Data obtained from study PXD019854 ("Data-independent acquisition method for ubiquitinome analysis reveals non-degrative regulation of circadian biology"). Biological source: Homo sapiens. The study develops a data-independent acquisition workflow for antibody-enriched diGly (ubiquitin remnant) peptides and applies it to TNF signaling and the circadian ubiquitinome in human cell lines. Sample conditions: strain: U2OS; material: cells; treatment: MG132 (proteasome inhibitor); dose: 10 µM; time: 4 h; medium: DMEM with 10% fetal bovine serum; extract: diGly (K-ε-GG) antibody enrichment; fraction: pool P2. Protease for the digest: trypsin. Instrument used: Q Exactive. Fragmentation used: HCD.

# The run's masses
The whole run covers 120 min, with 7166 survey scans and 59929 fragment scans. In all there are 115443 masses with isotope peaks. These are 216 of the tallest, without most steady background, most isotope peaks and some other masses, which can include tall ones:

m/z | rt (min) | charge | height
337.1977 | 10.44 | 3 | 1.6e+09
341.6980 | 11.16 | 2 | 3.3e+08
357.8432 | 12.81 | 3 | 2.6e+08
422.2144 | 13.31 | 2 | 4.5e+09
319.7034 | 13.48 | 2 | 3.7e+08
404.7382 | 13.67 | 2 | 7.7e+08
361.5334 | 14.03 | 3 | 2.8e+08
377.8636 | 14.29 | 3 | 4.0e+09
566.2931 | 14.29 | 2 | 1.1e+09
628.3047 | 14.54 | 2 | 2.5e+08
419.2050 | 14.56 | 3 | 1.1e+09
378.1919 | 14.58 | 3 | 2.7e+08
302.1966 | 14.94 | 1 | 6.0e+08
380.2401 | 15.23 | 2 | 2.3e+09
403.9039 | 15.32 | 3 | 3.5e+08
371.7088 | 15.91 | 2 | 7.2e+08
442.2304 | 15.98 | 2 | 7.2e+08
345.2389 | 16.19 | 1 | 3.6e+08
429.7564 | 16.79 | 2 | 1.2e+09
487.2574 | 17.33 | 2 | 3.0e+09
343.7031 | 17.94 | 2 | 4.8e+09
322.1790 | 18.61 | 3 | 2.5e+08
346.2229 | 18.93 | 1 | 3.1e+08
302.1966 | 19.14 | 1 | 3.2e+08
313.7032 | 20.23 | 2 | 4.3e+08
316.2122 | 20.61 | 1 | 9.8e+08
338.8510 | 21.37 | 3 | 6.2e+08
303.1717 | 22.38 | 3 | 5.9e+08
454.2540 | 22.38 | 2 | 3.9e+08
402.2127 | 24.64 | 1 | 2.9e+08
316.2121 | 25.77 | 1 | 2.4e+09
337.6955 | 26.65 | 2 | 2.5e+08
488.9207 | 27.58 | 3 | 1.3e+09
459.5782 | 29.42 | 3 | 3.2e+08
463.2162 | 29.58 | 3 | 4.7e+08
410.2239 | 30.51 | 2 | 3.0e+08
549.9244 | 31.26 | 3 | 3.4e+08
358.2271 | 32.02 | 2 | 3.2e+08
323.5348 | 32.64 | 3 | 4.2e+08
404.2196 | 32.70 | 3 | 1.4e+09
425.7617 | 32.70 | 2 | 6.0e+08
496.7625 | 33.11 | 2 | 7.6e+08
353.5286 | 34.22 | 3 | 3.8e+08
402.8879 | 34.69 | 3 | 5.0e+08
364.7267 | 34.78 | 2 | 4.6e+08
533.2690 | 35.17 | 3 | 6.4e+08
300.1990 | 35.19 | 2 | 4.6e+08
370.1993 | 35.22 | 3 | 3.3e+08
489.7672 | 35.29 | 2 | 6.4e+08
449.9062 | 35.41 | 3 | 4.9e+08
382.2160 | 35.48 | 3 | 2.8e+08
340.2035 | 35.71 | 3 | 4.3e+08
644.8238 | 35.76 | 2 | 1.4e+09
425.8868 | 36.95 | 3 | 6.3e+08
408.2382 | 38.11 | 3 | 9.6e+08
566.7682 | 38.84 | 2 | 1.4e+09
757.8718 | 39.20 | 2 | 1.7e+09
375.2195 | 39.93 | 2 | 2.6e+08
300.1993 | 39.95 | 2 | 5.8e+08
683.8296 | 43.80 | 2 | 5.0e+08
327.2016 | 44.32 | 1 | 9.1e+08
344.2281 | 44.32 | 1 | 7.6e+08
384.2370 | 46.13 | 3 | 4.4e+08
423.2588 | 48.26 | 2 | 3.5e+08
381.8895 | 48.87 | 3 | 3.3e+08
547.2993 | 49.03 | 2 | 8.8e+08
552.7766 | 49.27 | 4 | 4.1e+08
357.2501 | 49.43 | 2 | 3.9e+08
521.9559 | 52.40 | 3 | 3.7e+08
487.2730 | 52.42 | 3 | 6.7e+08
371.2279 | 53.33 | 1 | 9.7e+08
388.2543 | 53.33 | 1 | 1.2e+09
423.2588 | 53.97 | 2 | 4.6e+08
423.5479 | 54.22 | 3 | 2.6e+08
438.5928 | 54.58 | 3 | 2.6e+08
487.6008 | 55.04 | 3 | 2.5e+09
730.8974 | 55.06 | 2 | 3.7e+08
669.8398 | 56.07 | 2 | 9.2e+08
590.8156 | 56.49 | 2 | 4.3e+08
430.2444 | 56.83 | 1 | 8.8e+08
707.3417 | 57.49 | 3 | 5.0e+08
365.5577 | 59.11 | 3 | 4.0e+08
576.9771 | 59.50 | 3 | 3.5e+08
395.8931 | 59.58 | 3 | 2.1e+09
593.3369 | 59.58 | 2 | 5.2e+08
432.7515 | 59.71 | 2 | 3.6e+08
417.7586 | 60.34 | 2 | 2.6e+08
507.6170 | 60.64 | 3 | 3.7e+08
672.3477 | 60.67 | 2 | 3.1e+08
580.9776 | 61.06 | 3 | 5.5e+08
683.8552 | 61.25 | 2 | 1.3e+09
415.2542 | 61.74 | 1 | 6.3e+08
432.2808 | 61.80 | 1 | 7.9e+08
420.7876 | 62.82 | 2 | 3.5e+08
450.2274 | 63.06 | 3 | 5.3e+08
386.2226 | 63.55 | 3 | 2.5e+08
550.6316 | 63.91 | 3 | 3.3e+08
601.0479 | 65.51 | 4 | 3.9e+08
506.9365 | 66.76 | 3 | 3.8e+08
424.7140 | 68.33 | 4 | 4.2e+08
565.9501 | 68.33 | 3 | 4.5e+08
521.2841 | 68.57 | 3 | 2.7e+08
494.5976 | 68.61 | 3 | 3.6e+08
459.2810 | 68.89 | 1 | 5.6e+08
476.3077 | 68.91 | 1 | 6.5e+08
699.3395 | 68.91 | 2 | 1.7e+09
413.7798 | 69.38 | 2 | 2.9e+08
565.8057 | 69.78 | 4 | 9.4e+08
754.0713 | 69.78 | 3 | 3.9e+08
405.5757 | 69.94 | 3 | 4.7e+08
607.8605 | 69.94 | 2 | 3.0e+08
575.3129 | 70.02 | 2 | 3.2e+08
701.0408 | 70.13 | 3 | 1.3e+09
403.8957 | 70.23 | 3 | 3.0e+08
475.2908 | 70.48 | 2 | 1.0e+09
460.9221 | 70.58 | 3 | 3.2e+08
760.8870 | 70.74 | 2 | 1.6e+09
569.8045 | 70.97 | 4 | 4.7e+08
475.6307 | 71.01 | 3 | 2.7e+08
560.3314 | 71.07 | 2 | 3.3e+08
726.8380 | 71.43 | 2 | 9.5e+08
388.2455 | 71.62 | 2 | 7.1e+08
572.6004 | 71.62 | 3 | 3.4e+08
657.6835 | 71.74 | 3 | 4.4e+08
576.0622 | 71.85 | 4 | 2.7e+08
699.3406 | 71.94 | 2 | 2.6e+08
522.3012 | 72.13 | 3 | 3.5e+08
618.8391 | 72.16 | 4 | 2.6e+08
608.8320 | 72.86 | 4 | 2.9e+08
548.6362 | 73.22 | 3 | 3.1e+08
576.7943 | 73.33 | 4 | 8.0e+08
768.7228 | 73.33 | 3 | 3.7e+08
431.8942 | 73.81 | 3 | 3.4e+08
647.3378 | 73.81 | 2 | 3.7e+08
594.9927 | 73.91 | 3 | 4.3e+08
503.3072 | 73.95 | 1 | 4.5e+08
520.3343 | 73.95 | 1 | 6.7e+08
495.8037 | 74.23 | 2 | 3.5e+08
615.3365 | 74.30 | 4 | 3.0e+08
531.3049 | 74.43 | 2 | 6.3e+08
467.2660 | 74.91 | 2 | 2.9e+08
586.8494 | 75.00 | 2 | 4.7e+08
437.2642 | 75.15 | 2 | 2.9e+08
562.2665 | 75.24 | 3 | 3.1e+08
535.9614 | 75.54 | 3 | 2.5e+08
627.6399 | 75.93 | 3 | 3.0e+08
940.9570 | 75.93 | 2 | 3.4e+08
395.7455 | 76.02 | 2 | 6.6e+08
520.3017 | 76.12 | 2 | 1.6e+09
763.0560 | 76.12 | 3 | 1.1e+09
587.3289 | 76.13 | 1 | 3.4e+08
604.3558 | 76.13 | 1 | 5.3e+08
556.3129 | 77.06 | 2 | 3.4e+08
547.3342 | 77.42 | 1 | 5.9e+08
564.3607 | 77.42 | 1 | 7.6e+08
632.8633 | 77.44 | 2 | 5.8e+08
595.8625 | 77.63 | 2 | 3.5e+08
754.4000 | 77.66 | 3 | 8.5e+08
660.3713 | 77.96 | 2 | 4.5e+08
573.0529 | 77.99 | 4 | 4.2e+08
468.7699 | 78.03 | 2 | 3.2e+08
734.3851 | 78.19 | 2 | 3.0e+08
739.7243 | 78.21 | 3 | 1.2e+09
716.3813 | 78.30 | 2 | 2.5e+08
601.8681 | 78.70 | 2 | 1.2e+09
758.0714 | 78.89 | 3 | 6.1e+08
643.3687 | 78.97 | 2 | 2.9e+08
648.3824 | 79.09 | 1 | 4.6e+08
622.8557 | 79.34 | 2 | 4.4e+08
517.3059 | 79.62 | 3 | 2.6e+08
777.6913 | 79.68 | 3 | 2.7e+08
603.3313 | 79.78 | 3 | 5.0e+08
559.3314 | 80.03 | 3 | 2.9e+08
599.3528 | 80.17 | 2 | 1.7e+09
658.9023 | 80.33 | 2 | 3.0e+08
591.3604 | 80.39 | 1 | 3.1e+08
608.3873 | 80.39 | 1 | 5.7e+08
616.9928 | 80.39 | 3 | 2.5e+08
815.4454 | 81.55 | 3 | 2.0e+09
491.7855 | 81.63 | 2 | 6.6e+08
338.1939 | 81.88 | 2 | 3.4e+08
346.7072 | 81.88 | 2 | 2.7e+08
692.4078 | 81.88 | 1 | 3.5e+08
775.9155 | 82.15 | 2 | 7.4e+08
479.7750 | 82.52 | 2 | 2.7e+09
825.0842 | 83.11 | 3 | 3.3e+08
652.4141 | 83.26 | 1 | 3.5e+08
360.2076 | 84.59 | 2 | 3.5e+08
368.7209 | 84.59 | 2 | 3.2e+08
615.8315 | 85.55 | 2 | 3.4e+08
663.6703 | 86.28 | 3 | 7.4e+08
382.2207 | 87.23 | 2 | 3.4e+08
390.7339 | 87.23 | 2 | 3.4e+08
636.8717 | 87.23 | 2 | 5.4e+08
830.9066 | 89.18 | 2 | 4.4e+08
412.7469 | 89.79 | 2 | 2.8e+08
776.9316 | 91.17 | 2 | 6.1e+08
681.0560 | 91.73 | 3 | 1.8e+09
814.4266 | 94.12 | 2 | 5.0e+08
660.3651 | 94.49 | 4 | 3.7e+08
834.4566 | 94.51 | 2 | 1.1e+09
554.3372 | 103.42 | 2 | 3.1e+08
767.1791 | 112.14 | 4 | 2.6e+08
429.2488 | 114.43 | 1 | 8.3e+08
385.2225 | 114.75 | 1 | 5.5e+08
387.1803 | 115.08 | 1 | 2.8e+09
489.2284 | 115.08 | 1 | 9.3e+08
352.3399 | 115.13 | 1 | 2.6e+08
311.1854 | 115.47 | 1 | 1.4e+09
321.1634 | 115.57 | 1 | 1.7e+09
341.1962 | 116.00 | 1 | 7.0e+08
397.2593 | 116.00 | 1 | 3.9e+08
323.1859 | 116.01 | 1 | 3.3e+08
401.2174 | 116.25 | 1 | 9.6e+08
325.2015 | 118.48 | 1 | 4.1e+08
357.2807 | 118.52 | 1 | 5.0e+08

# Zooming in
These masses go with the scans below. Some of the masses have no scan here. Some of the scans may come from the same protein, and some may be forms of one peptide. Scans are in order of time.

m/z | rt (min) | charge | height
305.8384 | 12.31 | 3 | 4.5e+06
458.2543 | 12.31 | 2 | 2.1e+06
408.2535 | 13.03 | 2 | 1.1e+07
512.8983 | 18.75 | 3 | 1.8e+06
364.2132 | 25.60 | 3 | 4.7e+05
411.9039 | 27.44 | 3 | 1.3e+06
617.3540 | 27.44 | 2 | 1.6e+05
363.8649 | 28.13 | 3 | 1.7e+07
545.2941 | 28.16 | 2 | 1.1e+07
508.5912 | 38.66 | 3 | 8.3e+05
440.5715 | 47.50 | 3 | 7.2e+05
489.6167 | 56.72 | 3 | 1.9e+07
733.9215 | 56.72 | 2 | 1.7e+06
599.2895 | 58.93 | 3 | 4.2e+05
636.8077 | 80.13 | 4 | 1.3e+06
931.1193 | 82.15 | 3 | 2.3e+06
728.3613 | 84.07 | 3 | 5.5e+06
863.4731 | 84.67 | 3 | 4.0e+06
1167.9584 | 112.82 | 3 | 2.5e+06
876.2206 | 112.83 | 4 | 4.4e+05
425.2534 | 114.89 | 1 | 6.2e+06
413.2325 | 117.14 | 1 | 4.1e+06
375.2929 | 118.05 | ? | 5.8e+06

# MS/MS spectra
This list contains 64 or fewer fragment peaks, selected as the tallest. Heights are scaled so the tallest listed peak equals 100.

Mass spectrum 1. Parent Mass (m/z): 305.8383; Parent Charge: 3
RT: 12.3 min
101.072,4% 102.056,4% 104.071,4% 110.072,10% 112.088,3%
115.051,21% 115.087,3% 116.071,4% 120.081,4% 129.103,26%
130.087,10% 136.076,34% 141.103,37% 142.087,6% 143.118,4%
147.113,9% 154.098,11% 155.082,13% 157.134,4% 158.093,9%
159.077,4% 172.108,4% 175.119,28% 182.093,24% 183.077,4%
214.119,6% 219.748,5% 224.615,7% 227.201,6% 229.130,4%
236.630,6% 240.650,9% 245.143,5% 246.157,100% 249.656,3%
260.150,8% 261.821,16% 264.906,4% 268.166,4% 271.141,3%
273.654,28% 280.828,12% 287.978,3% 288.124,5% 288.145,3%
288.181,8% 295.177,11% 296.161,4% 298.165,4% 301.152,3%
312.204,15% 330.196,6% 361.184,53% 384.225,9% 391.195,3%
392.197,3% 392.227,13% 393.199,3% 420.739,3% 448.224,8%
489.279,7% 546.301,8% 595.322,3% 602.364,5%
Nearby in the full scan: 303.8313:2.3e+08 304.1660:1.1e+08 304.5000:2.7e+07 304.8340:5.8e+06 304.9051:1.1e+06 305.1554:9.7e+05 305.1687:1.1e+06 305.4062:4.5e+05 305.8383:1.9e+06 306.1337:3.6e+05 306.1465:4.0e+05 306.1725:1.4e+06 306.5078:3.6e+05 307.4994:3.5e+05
ID: QALK(+114.04)DAR, high, 95%
From: Transcription factor 7-like 2 (TCF7L2, Q9NQB0)
Fragment assignments:
mz,ion
246.157,y2
361.184,y3
175.119,y1
182.093,b2-H2O
295.177,b3-H2O
158.093,y1-NH3
296.161,b3-NH3
183.077,b2-NH3
229.130,y2-NH3
101.072,a1
172.108,a2
112.088,imm R-NH3

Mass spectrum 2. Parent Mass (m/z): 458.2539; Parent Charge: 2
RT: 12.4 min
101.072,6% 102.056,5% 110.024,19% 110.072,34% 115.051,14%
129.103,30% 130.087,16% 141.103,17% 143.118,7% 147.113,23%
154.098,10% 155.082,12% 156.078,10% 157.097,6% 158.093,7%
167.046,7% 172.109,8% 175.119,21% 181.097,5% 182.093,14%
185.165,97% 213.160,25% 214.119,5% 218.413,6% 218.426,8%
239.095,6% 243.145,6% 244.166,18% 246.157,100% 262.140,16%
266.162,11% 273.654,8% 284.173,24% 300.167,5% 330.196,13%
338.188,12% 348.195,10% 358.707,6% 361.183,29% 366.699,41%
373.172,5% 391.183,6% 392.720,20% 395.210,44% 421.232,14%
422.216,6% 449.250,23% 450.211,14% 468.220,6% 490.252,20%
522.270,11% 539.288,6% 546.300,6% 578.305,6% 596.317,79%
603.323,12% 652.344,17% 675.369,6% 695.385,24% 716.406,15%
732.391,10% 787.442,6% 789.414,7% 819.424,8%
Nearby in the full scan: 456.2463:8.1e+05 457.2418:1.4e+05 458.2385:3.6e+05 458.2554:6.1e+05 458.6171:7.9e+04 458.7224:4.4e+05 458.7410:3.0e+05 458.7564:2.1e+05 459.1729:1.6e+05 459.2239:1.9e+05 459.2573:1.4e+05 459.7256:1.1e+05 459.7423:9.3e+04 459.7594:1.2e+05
Same neutral mass as scan 1, in a different charge state and at about the same time. Recurring here: scan 1's y1, y2 and y3.
ID: QALK(+114.04)DAR, very high, 99%
From: Transcription factor 7-like 2 (TCF7L2, Q9NQB0)
Fragment assignments:
mz,ion
246.157,y2
361.183,y3
449.250,parent-H2O++
175.119,y1
652.344,b5-H2O
716.406,y5
182.093,b2-H2O
603.323,y4
172.109,a2
158.093,y1-NH3
358.707,y5++
101.072,a1
787.442,y6

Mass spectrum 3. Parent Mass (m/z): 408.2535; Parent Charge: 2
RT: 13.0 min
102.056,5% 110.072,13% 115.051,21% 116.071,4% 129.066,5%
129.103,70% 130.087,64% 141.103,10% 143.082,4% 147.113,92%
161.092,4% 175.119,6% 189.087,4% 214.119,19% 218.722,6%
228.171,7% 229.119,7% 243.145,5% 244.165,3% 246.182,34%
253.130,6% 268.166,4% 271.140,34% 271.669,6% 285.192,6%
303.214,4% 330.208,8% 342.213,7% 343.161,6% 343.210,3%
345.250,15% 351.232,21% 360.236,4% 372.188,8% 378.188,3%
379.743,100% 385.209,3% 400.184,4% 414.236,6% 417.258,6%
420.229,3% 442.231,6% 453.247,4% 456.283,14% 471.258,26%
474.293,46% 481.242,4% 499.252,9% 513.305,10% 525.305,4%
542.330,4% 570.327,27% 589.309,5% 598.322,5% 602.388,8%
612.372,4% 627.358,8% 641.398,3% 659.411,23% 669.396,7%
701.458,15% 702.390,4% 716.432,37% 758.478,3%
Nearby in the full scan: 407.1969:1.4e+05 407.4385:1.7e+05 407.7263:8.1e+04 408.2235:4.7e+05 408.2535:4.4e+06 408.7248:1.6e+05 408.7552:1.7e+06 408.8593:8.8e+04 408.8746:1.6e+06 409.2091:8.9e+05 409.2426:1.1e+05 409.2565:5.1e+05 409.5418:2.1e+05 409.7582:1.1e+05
ID: NKEVVVK, very high, 99%
From: PAS domain-containing serine/threonine-protein kinase (PASK, Q96RG2)
Fragment assignments:
mz,ion
147.113,y1
129.103,y1-H2O
130.087,y1-NH3
246.182,y2
570.327,b5
471.258,b4
351.232,y6++
701.458,y6
345.250,y3
456.283,internal-KEVV
372.188,b3
228.171,y2-H2O
669.396,b6
243.145,b2
102.056,imm E
542.330,a5
453.247,b4-H2O
641.398,a6

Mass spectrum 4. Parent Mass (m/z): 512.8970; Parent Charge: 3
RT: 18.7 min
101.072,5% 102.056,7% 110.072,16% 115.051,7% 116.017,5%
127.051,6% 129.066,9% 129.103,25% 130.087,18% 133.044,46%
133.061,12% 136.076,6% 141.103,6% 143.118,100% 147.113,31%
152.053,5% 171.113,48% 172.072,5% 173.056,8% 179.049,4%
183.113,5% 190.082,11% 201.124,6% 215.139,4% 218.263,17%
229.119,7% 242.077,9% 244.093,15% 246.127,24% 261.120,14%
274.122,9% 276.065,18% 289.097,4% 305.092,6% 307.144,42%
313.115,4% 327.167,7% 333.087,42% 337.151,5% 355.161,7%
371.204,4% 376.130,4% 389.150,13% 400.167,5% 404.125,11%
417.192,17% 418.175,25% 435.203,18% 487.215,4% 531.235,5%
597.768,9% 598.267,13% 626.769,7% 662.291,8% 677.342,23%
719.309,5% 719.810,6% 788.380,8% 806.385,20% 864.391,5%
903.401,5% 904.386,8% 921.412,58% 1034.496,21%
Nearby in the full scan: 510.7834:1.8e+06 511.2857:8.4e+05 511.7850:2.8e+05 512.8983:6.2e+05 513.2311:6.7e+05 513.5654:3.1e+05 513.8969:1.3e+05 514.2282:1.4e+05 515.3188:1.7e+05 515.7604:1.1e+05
ID: VAGDC(+57.02)LDEK(+114.04)QC(+57.02)K, very high, 99%
From: Leucine-rich repeat-containing protein 59 (LRRC59, Q96AG4)
Fragment assignments:
mz,ion
143.118,a2
921.412,y6
171.113,b2
133.044,imm C(cam)
307.144,y2
333.087,internal-GDC(+57.02)
147.113,y1
129.103,y1-H2O
418.175,y3-NH3
246.127,internal-C(+57.02)L-CO
677.342,y4
1034.496,y7
806.385,y5
130.087,y1-NH3
276.065,internal-DC(+57.02)
435.203,y3
417.192,y3-H2O
244.093,internal-AGD
389.150,internal-DC(+57.02)L
598.267,b6-H2O
404.125,internal-AGDC(+57.02)
129.066,internal-AG
274.122,internal-C(+57.02)L
597.768,y8++
788.380,y5-H2O
904.386,y6-NH3
173.056,internal-GD
102.056,imm E
229.119,internal-LD
201.124,internal-LD-CO
719.810,y11++ isotope
531.235,internal-K(+114.04)QC(+57.02)
903.401,y6-H2O
719.309,y11++
101.072,imm Q
289.097,internal-QC(+57.02)
371.204,internal-K(+114.04)Q
487.215,internal-DEK(+114.04)

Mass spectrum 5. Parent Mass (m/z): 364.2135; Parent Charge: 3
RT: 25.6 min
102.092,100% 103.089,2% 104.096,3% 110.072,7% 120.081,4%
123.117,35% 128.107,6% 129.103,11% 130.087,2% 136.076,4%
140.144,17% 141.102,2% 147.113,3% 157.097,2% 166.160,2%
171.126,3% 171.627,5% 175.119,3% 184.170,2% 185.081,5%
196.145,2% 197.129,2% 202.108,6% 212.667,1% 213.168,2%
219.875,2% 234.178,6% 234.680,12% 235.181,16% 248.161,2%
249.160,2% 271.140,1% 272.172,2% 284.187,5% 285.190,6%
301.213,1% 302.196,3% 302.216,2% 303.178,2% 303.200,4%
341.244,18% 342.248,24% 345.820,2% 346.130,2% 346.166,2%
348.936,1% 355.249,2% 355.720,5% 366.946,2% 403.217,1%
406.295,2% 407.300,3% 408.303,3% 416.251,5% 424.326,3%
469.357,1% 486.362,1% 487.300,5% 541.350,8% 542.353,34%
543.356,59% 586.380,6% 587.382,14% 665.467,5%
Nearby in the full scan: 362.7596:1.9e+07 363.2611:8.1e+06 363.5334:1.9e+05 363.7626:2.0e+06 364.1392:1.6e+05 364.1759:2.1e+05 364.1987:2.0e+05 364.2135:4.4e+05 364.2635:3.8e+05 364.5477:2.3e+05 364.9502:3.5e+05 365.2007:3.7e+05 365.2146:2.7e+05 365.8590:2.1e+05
ID: GVIYK(+114.04)PATK, high, 90%
From: Carbonic anhydrase 12 (CA12, O43570)
Fragment assignments:
mz,ion
129.103,a2
416.251,y4
136.076,imm Y
147.113,y1
130.087,y1-NH3
157.097,b2
248.161,y2

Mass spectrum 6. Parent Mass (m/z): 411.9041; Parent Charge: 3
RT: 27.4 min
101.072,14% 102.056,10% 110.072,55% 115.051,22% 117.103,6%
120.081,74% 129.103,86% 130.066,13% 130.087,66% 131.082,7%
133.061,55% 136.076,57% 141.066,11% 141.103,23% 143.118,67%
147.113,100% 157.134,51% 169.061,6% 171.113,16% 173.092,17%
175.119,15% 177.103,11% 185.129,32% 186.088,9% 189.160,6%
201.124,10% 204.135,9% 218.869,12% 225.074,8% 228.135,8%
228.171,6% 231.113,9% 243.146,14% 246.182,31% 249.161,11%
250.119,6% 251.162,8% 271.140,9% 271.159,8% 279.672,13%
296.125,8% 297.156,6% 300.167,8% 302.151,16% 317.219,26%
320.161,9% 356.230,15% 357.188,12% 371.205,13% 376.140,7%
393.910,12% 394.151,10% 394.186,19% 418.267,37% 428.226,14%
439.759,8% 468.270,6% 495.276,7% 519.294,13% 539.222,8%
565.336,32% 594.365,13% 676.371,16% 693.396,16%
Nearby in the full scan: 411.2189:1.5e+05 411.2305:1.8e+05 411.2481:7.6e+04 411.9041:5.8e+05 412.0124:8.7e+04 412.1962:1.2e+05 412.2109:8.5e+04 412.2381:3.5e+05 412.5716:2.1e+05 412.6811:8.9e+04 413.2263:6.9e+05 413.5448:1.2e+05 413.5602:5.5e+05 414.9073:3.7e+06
ID: IANK(+114.04)QFTAVK, very high, 99%
From: Replication protein A 70 kDa DNA-binding subunit (RPA1, P27694)
Fragment assignments:
mz,ion
147.113,y1
129.103,y1-H2O
120.081,imm F
130.087,y1-NH3
157.134,a2
418.267,y4
565.336,y5
185.129,b2
246.182,y2
317.219,y3
302.151,internal-FTA-H2O
693.396,y6
676.371,y6-NH3
428.226,internal-ANK(+114.04)
101.072,imm Q
201.124,y4-NH3++
320.161,internal-FTA
271.159,b4++
228.171,y2-H2O
468.270,y7++

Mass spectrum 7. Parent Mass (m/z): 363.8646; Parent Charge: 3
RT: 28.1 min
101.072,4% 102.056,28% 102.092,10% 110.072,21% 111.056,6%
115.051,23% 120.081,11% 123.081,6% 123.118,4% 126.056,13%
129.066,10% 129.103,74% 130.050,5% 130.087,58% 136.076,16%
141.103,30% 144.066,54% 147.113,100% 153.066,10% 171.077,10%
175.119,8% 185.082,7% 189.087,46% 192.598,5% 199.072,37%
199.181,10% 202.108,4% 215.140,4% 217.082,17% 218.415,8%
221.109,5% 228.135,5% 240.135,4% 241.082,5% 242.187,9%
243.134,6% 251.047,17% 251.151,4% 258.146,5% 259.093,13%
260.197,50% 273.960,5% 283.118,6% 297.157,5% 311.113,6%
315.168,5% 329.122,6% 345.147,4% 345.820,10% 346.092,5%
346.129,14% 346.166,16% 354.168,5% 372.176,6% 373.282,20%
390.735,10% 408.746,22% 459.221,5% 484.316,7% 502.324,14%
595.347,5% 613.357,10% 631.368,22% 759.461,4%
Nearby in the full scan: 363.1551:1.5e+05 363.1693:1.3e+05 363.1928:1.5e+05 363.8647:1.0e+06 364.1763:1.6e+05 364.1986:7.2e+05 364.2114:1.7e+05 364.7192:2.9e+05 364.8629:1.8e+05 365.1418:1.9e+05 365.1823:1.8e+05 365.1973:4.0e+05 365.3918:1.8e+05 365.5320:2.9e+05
ID: DTK(+114.04)EEILK, very high, 99%
From: Centrin-1 (CETN1, Q12798) (or a close relative)
Fragment assignments:
mz,ion
147.113,y1
129.103,y1-H2O
130.087,y1-NH3
260.197,y2
189.087,a2
199.072,b2-H2O
102.056,imm E
631.368,y5
373.282,y3
217.082,b2
502.324,y4
259.093,internal-EE
613.357,y5-H2O
242.187,y2-H2O
484.316,y4-H2O
372.176,internal-EEI
243.134,internal-EI
221.109,b3-H2O++
354.168,internal-EEI-H2O
241.082,internal-EE-H2O
459.221,b3
215.140,internal-EI-CO

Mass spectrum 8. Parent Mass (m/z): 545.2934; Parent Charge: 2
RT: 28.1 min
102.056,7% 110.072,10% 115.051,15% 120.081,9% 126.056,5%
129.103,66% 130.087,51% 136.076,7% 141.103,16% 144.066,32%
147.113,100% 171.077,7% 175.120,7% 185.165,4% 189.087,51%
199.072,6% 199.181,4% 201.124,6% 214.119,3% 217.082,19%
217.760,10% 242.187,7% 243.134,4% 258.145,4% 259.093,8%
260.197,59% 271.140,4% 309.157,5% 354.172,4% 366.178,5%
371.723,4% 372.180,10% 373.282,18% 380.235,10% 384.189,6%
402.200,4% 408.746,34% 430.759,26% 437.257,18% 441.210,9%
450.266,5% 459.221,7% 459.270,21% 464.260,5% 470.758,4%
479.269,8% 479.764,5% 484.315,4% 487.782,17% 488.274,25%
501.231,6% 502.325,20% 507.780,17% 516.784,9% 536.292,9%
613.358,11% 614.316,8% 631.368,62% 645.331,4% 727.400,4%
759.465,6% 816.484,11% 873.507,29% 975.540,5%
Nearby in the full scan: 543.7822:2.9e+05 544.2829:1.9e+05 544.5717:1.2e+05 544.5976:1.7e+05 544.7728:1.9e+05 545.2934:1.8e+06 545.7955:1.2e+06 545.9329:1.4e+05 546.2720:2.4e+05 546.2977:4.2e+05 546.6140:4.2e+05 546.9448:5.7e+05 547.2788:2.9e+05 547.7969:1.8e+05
Same neutral mass as scan 7, at another charge and at about the same time. The peaks in common include that scan's b2, b3, y1, y2, y3, y4 and y5.
ID: DTK(+114.04)EEILK, very high, 99%
From: Centrin-1 (CETN1, Q12798) (or a close relative)
Fragment assignments:
mz,ion
147.113,y1
129.103,y1-H2O
631.368,y5
260.197,y2
130.087,y1-NH3
189.087,a2
873.507,y6
502.325,y4
217.082,b2
373.282,y3
437.257,y6++
487.782,y7++
613.358,y5-H2O
372.180,internal-EEI
536.292,parent-H2O++
441.210,b3-H2O
479.269,y7-NH3++
614.316,internal-K(+114.04)EEI
259.093,internal-EE
242.187,y2-H2O
459.221,b3
102.056,imm E
199.072,b2-H2O
501.231,internal-K(+114.04)EE
243.134,internal-EI
484.315,y4-H2O

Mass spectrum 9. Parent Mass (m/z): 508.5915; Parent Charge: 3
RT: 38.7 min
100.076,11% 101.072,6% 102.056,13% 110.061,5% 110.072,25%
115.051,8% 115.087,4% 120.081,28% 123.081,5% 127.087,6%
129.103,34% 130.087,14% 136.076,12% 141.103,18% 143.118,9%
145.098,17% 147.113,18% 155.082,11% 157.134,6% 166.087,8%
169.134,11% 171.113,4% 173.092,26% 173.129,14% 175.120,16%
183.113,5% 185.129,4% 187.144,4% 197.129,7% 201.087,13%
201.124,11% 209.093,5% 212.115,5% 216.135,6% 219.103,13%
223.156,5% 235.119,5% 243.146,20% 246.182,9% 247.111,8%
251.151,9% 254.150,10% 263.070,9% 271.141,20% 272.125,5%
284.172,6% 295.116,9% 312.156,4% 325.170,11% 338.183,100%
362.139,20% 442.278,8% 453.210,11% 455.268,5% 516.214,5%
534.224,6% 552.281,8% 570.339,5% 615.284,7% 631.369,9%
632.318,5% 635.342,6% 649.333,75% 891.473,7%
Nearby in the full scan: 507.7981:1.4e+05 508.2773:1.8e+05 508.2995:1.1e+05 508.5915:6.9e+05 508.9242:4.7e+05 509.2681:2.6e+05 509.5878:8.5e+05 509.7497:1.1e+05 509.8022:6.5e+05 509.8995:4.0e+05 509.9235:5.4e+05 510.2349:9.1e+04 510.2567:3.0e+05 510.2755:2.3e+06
ID: ATVM(+15.99)DVK(+114.04)PVDYR, very high, 99%
From: Replication protein A 70 kDa DNA-binding subunit (RPA1, P27694)
Fragment assignments:
mz,ion
338.183,y2
649.333,y5
173.092,b2
362.139,internal-VM(+15.99)D
145.098,a2
175.120,y1
136.076,imm Y
453.210,y3
325.170,y5++
155.082,b2-H2O
254.150,b3-H2O
552.281,y4
615.284,b6-H2O
891.473,y6
534.224,b5
516.214,b5-H2O
312.156,internal-PVD

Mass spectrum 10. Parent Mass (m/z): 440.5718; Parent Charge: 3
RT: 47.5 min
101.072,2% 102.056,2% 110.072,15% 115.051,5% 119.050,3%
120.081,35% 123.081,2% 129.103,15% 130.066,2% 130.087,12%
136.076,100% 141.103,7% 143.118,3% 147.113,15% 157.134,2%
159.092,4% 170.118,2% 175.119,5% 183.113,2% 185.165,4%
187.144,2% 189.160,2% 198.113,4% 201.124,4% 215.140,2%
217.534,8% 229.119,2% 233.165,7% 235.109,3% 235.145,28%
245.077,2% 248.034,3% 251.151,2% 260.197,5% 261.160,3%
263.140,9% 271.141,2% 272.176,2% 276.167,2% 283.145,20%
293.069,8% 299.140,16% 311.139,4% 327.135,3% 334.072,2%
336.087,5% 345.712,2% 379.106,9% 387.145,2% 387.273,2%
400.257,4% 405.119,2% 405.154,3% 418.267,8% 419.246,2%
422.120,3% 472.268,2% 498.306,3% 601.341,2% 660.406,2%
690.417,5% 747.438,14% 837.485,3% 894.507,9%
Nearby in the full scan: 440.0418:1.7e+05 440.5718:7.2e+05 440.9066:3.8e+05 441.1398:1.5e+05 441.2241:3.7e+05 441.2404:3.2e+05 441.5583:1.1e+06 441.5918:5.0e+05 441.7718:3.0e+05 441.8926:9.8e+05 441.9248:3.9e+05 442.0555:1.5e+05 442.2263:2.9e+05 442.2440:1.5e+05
ID: VYYFSK(+114.04)GTLK, very high, 99%
From: Replication protein A 70 kDa DNA-binding subunit (RPA1, P27694)
Fragment assignments:
mz,ion
136.076,imm Y
120.081,imm F
235.145,a2
283.145,internal-YF-CO
299.140,internal-YY-CO
147.113,y1
129.103,y1-H2O
747.438,y6
130.087,y1-NH3
263.140,b2
894.507,y7
418.267,y4
260.197,y2
311.139,internal-YF
201.124,y4-NH3++
400.257,y4-H2O
235.109,internal-FS
327.135,internal-YY
660.406,y5
187.144,internal-TL-CO
215.140,internal-TL

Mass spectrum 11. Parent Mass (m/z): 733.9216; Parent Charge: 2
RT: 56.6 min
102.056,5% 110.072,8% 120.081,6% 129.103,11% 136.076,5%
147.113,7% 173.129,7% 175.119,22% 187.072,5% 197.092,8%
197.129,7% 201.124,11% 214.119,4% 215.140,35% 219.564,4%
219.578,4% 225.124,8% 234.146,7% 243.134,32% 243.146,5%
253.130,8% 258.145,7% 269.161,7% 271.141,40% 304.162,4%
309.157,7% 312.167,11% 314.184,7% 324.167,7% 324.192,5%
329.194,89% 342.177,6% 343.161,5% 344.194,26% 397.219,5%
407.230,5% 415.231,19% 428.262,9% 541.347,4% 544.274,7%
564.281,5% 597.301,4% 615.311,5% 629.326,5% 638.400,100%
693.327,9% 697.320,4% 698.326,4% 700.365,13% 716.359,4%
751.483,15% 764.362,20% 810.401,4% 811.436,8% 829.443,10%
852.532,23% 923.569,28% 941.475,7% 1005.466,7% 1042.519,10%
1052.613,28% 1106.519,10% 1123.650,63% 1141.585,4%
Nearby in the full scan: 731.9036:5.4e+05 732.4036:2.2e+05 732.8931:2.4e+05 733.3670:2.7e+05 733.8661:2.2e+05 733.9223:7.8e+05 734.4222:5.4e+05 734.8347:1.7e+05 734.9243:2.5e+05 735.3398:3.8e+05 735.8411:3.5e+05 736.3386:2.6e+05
ID: TK(+114.04)AEATIPLVPGR, very high, 99%
From: NEDD4 family-interacting protein 1 (NDFIP1, Q9BT67)
Fragment assignments:
mz,ion
638.400,y6
329.194,y3
1123.650,y11
215.140,internal-TI
923.569,y9
1052.613,y10
344.194,b2
852.532,y8
175.119,y1
415.231,b3
751.483,y7
312.167,y3-NH3
829.443,b7
428.262,y4
811.436,b7-H2O
314.184,internal-K(+114.04)A
197.129,internal-VP
544.274,b4
615.311,b5
102.056,imm E
397.219,b3-H2O
716.359,b6
541.347,y5
597.301,b5-H2O

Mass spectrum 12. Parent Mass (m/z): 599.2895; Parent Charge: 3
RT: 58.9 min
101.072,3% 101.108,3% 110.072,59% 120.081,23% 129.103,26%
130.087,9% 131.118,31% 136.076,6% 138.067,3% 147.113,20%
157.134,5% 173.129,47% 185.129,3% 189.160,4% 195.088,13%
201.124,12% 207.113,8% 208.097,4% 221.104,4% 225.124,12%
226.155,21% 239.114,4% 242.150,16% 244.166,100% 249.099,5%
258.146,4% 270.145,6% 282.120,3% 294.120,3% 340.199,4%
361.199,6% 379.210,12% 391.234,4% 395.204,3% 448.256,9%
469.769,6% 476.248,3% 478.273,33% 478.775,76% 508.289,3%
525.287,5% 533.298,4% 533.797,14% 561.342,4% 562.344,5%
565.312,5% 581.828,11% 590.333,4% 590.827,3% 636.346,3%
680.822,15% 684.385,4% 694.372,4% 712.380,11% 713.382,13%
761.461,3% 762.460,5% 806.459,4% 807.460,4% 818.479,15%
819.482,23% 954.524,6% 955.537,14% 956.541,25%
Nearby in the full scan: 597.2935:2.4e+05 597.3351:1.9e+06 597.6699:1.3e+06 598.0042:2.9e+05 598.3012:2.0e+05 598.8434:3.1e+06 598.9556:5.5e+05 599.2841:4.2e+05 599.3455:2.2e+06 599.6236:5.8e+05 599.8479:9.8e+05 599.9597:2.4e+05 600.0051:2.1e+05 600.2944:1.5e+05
ID: SLSFPK(+114.04)LDSDDSNQK picked at isotope +1, moderate, 65%
From: Ubiquitin-associated protein 1 (UBAP1, Q9NZ09), if the peptide is right
Fragment assignments:
mz,ion
173.129,a2
129.103,y1-H2O
120.081,imm F
147.113,y1
680.822,y11++
201.124,b2
130.087,y1-NH3
270.145,b3-H2O
258.146,y2-NH3
101.108,imm K
101.072,imm Q
476.248,y4

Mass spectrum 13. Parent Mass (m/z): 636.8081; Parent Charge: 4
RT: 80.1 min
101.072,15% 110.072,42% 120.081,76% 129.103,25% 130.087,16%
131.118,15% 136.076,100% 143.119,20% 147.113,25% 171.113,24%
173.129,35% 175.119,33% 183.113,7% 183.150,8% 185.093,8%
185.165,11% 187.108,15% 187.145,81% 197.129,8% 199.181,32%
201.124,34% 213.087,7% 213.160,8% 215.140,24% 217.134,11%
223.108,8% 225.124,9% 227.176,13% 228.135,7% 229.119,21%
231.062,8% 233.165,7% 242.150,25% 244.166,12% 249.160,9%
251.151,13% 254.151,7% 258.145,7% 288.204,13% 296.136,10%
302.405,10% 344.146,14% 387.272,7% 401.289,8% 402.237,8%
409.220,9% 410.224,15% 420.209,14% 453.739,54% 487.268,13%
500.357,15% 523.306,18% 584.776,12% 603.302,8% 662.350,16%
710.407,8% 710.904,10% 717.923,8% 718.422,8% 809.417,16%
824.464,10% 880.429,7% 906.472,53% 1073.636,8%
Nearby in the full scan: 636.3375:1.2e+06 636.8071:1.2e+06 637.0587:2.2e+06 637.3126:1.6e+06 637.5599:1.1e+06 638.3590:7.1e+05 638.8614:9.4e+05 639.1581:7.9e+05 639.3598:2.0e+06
ID: LGADFHGTFSYLDDVPFK(+114.04)TGDK, high, 90%
From: Ubiquitin-associated protein 1 (UBAP1, Q9NZ09)
Fragment assignments:
mz,ion
136.076,imm Y
120.081,imm F
453.739,y7++
906.472,y7
110.072,imm H
201.124,internal-LD-CO
147.113,y1
129.103,y1-H2O
242.150,b3
171.113,b2
229.119,internal-LD
143.119,a2
809.417,y6
130.087,y1-NH3
662.350,y5
420.209,y4
344.146,internal-LDD
487.268,internal-PFK(+114.04)
296.136,internal-HGT
231.062,internal-DD
197.129,internal-VP

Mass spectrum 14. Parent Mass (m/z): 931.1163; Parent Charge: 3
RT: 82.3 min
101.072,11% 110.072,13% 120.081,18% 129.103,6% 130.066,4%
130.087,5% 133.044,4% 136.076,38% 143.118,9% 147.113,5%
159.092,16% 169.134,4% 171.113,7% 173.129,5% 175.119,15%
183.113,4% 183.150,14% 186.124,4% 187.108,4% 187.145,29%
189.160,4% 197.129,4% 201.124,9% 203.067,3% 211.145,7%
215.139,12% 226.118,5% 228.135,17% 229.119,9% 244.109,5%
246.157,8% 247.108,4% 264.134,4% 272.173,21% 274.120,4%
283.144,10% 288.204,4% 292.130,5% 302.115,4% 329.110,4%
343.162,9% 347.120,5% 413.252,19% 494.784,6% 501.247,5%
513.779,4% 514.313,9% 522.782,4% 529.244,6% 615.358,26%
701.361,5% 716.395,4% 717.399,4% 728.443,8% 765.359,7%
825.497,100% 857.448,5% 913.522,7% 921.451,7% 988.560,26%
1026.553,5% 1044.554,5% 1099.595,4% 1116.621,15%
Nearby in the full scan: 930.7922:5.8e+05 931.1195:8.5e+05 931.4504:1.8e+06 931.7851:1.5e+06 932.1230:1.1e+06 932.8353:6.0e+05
ID: GGLDWC(+57.02)NAGWLSDGSVQYPITK(+114.04)PR, high, 90%
From: Hyaluronan and proteoglycan link protein 1 (HAPLN1, P10915)
Fragment assignments:
mz,ion
825.497,y6
136.076,imm Y
187.145,internal-IT-CO
988.560,y7
615.358,y4
272.173,y2
413.252,y6++
228.135,b3
159.092,imm W
175.119,y1
1116.621,y8
183.150,internal-PI-CO
215.139,internal-IT
101.072,imm Q
343.162,b4
229.119,internal-LD
514.313,y3
143.118,internal-GL-CO
201.124,internal-LS
728.443,y5
171.113,internal-GL
211.145,internal-PI
494.784,y7++
529.244,b5
347.120,internal-WC(+57.02)
501.247,a5
244.109,internal-GW
292.130,internal-QY
173.129,internal-LS-CO
197.129,internal-IT-H2O
264.134,internal-QY-CO
187.108,internal-SV
302.115,internal-DW
133.044,imm C(cam)
183.113,internal-LS-H2O
274.120,internal-DW-CO
1099.595,y8-NH3
203.067,internal-SD

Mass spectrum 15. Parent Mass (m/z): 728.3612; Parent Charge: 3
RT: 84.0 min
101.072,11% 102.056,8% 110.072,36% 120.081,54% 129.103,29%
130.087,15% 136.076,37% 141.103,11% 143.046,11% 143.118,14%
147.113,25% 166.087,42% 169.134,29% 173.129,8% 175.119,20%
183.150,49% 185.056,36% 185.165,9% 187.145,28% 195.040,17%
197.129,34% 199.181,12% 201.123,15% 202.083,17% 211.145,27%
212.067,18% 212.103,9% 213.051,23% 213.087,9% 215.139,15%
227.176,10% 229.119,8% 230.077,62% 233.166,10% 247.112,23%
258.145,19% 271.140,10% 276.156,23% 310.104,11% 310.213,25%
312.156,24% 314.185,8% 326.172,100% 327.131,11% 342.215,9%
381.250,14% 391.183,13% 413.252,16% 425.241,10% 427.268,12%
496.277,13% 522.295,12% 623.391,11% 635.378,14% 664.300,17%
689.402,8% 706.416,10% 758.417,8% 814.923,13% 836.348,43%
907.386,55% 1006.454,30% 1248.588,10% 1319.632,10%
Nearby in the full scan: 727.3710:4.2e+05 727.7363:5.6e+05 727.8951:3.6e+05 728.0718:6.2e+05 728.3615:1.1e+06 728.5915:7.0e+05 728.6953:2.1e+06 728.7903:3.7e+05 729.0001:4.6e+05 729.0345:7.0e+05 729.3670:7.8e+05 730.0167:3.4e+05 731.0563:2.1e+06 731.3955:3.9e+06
ID: DNPLDPVLAK(+114.04)VAGDC(+57.02)LDEK, very high, 99%
From: Leucine-rich repeat-containing protein 59 (LRRC59, Q96AG4)
Fragment assignments:
mz,ion
326.172,internal-PLD
230.077,b2
907.386,y8
836.348,y7
1006.454,y9
129.103,y1-H2O
147.113,y1
310.213,internal-PVL
312.156,internal-DPV
213.051,b2-NH3
276.156,y2
258.145,y2-H2O
212.067,b2-H2O
664.300,y5
202.083,a2
413.252,internal-AK(+114.04)V
130.087,y1-NH3
381.250,internal-PVLA
635.378,internal-PLDPVL
391.183,y3
814.923,y14++
427.268,internal-LAK(+114.04)
522.295,internal-PLDPV
623.391,internal-PVLAK(+114.04)
310.104,b3-NH3
327.131,b3
425.241,internal-LDPV
1319.632,y11
1248.588,y10
102.056,imm E

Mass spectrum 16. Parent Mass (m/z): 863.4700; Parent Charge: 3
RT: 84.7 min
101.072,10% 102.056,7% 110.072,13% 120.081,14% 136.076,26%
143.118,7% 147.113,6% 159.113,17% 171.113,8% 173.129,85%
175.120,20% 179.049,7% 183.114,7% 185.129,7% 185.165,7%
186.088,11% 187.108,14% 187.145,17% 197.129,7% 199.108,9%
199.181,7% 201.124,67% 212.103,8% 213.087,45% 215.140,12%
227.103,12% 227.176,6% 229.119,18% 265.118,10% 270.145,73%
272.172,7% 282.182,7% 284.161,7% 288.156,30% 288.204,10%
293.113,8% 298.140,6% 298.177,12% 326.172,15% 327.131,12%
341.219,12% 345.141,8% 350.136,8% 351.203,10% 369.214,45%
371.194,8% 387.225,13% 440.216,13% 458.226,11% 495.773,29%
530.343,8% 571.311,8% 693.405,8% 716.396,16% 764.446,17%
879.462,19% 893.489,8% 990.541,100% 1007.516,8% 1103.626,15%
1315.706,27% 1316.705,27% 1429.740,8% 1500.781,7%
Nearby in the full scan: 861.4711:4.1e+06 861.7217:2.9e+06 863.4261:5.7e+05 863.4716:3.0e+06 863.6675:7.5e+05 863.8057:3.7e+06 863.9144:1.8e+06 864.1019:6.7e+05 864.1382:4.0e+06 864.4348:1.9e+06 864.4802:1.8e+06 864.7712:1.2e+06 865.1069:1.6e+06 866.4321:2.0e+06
ID: SLSVLSSSTIIANPDIPEAYK(+114.04)LR, very high, 99%
From: Replication protein A 70 kDa DNA-binding subunit (RPA1, P27694)
Fragment assignments:
mz,ion
990.541,y7
173.129,a2
270.145,b3-H2O
201.124,b2
369.214,b4-H2O
213.087,internal-PD
288.156,b3
495.773,y7++
1316.705,y10 isotope
1315.706,y10
136.076,imm Y
175.120,y1
229.119,internal-DI
187.145,internal-TI-CO
764.446,y5
159.113,internal-SV-CO
1103.626,y8
326.172,internal-PDI
187.108,internal-SV
387.225,b4
440.216,internal-NPDI
215.140,internal-TI
227.103,internal-PE
327.131,internal-NPD
186.088,internal-AN
288.204,y2
199.108,internal-PE-CO
893.489,y6
1429.740,y11
212.103,internal-NP
530.343,y3
693.405,y4
197.129,internal-TI-H2O
199.181,internal-II-CO
185.129,internal-IA
102.056,imm E
183.114,b2-H2O
1500.781,y12
227.176,internal-II
298.140,internal-PEA

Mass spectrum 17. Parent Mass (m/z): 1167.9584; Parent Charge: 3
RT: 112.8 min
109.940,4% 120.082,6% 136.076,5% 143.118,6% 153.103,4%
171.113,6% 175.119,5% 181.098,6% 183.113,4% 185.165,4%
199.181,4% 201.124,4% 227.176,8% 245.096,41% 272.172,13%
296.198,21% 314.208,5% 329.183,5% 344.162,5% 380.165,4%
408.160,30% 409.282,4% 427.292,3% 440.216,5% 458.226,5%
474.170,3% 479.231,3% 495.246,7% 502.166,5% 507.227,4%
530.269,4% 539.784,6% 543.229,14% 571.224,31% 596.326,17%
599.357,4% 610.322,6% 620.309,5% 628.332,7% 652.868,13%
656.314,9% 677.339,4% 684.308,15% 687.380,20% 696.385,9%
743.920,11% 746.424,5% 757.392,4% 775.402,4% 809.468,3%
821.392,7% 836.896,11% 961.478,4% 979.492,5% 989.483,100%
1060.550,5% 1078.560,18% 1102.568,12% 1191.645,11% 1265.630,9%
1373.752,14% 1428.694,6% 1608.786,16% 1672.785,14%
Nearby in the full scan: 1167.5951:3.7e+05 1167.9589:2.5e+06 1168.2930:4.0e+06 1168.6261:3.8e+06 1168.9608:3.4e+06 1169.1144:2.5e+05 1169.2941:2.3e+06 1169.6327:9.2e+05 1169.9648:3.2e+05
ID: AVGTEGLFGFVILSLLLVPM(+15.99)YYIPAGSFSGNPR, very high, 99%
From: Solute carrier family 35 member F6 (SLC35F6, Q8N357)
Fragment assignments:
mz,ion
989.483,y10
245.096,internal-PM(+15.99)
571.224,internal-PM(+15.99)YY
408.160,internal-PM(+15.99)Y
296.198,internal-ILS-H2O
1078.560,b11
1608.786,y15-CH4SO
684.308,internal-PM(+15.99)YYI
1373.752,b14-H2O
1672.785,y15
272.172,y2
1102.568,y11
1191.645,b12
836.896,y15++
1265.630,y12
227.176,internal-IL
495.246,y10++
628.332,b7
821.392,y8
1428.694,y13
171.113,b2
120.082,imm F
143.118,a2
610.322,b7-H2O
440.216,b5-H2O
458.226,b5
1060.550,b11-H2O
136.076,imm Y
175.119,y1
329.183,b4
979.492,b10
314.208,internal-ILS
530.269,y5
153.103,b2-H2O
775.402,b8
677.339,y6
199.181,internal-IL-CO
507.227,internal-VPM(+15.99)Y
183.113,internal-LS-H2O
961.478,b10-H2O
757.392,b8-H2O
201.124,internal-LS
427.292,internal-ILSL
474.170,internal-M(+15.99)YY

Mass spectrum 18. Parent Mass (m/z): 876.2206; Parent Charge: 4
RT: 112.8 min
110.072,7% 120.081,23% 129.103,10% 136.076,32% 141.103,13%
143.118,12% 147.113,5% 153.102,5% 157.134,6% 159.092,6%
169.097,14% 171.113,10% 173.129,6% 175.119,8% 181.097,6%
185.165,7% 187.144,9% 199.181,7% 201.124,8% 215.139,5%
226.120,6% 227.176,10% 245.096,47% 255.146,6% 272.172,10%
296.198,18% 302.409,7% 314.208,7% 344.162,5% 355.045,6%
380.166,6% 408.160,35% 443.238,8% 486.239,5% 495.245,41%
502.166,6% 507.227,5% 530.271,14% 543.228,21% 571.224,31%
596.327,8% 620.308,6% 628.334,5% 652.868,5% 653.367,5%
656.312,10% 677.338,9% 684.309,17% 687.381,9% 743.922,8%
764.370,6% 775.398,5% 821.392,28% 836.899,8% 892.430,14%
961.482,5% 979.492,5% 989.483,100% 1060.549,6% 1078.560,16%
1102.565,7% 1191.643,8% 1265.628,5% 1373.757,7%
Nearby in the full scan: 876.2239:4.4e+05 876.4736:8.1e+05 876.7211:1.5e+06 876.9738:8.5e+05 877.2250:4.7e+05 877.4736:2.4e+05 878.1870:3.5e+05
The same neutral mass as scan 17, in a different charge state and at about the same time. Shared peaks include scan 17's y5, y6, y8, y10, y10++, y11, y12 and y15++.
ID: AVGTEGLFGFVILSLLLVPM(+15.99)YYIPAGSFSGNPR, very high, 99%
From: Solute carrier family 35 member F6 (SLC35F6, Q8N357)
Fragment assignments:
mz,ion
989.483,y10
245.096,internal-PM(+15.99)
495.245,y10++
408.160,internal-PM(+15.99)Y
136.076,imm Y
571.224,internal-PM(+15.99)YY
821.392,y8
120.081,imm F
296.198,internal-ILS-H2O
684.309,internal-PM(+15.99)YYI
1078.560,b11
169.097,internal-PA
530.271,y5
892.430,y9
141.103,internal-PA-CO
143.118,a2
227.176,internal-IL
272.172,y2
171.113,b2
677.338,y6
836.899,y15++
175.119,y1
1191.643,b12
201.124,internal-LS
443.238,y4
199.181,internal-IL-CO
1373.757,b14-H2O
314.208,internal-ILS
1102.565,y11
226.120,internal-PAG
764.370,y7
255.146,y2-NH3
1060.549,b11-H2O
173.129,internal-LS-CO
979.492,b10
507.227,internal-VPM(+15.99)Y
1265.628,y12
775.398,b8
486.239,y10-H2O++
153.102,b2-H2O
961.482,b10-H2O
628.334,b7

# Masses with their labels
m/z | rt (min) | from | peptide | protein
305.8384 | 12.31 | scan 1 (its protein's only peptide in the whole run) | QALK(+114.04)DAR | TCF7L2 (rests on one peptide)
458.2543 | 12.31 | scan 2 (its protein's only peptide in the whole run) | QALK(+114.04)DAR | TCF7L2 (rests on one peptide)
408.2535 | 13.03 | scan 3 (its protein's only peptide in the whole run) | NKEVVVK | PASK (rests on one peptide)
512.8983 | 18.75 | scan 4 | VAGDC(+57.02)LDEK(+114.04)QC(+57.02)K | LRRC59
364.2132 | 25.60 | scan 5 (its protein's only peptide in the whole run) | GVIYK(+114.04)PATK | CA12 (rests on one peptide)
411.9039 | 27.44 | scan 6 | IANK(+114.04)QFTAVK | RPA1
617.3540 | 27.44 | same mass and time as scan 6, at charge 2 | IANK(+114.04)QFTAVK | RPA1
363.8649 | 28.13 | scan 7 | DTK(+114.04)EEILK | CETN1 (or a close relative)
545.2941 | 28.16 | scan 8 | DTK(+114.04)EEILK | CETN1 (or a close relative)
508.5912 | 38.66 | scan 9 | ATVM(+15.99)DVK(+114.04)PVDYR | RPA1
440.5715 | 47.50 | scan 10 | VYYFSK(+114.04)GTLK | RPA1
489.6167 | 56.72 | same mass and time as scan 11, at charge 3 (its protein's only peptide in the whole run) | TK(+114.04)AEATIPLVPGR | NDFIP1 (rests on one peptide)
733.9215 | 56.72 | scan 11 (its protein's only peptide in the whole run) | TK(+114.04)AEATIPLVPGR | NDFIP1 (rests on one peptide)
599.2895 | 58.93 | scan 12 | SLSFPK(+114.04)LDSDDSNQK picked at isotope +1 (uncertain) | UBAP1, if the peptide is right
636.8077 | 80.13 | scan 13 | LGADFHGTFSYLDDVPFK(+114.04)TGDK | UBAP1
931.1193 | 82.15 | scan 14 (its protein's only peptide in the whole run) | GGLDWC(+57.02)NAGWLSDGSVQYPITK(+114.04)PR | HAPLN1 (rests on one peptide)
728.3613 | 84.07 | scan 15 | DNPLDPVLAK(+114.04)VAGDC(+57.02)LDEK | LRRC59
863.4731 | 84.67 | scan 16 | SLSVLSSSTIIANPDIPEAYK(+114.04)LR | RPA1
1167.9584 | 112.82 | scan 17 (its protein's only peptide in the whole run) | AVGTEGLFGFVILSLLLVPM(+15.99)YYIPAGSFSGNPR | SLC35F6 (rests on one peptide)
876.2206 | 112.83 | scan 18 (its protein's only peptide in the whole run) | AVGTEGLFGFVILSLLLVPM(+15.99)YYIPAGSFSGNPR | SLC35F6 (rests on one peptide)
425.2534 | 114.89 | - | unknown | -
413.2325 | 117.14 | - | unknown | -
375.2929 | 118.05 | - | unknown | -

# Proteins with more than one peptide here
- Scans 4 and 15: 2 peptides of Leucine-rich repeat-containing protein 59 (LRRC59, Q96AG4). These scans cover residues 117-138 of its 307 residues.
- Scans 6, 9, 10 and 16: 4 peptides of Replication protein A 70 kDa DNA-binding subunit (RPA1, P27694). These scans cover residues 254-273, 390-412 and 589-600 of its 616 residues.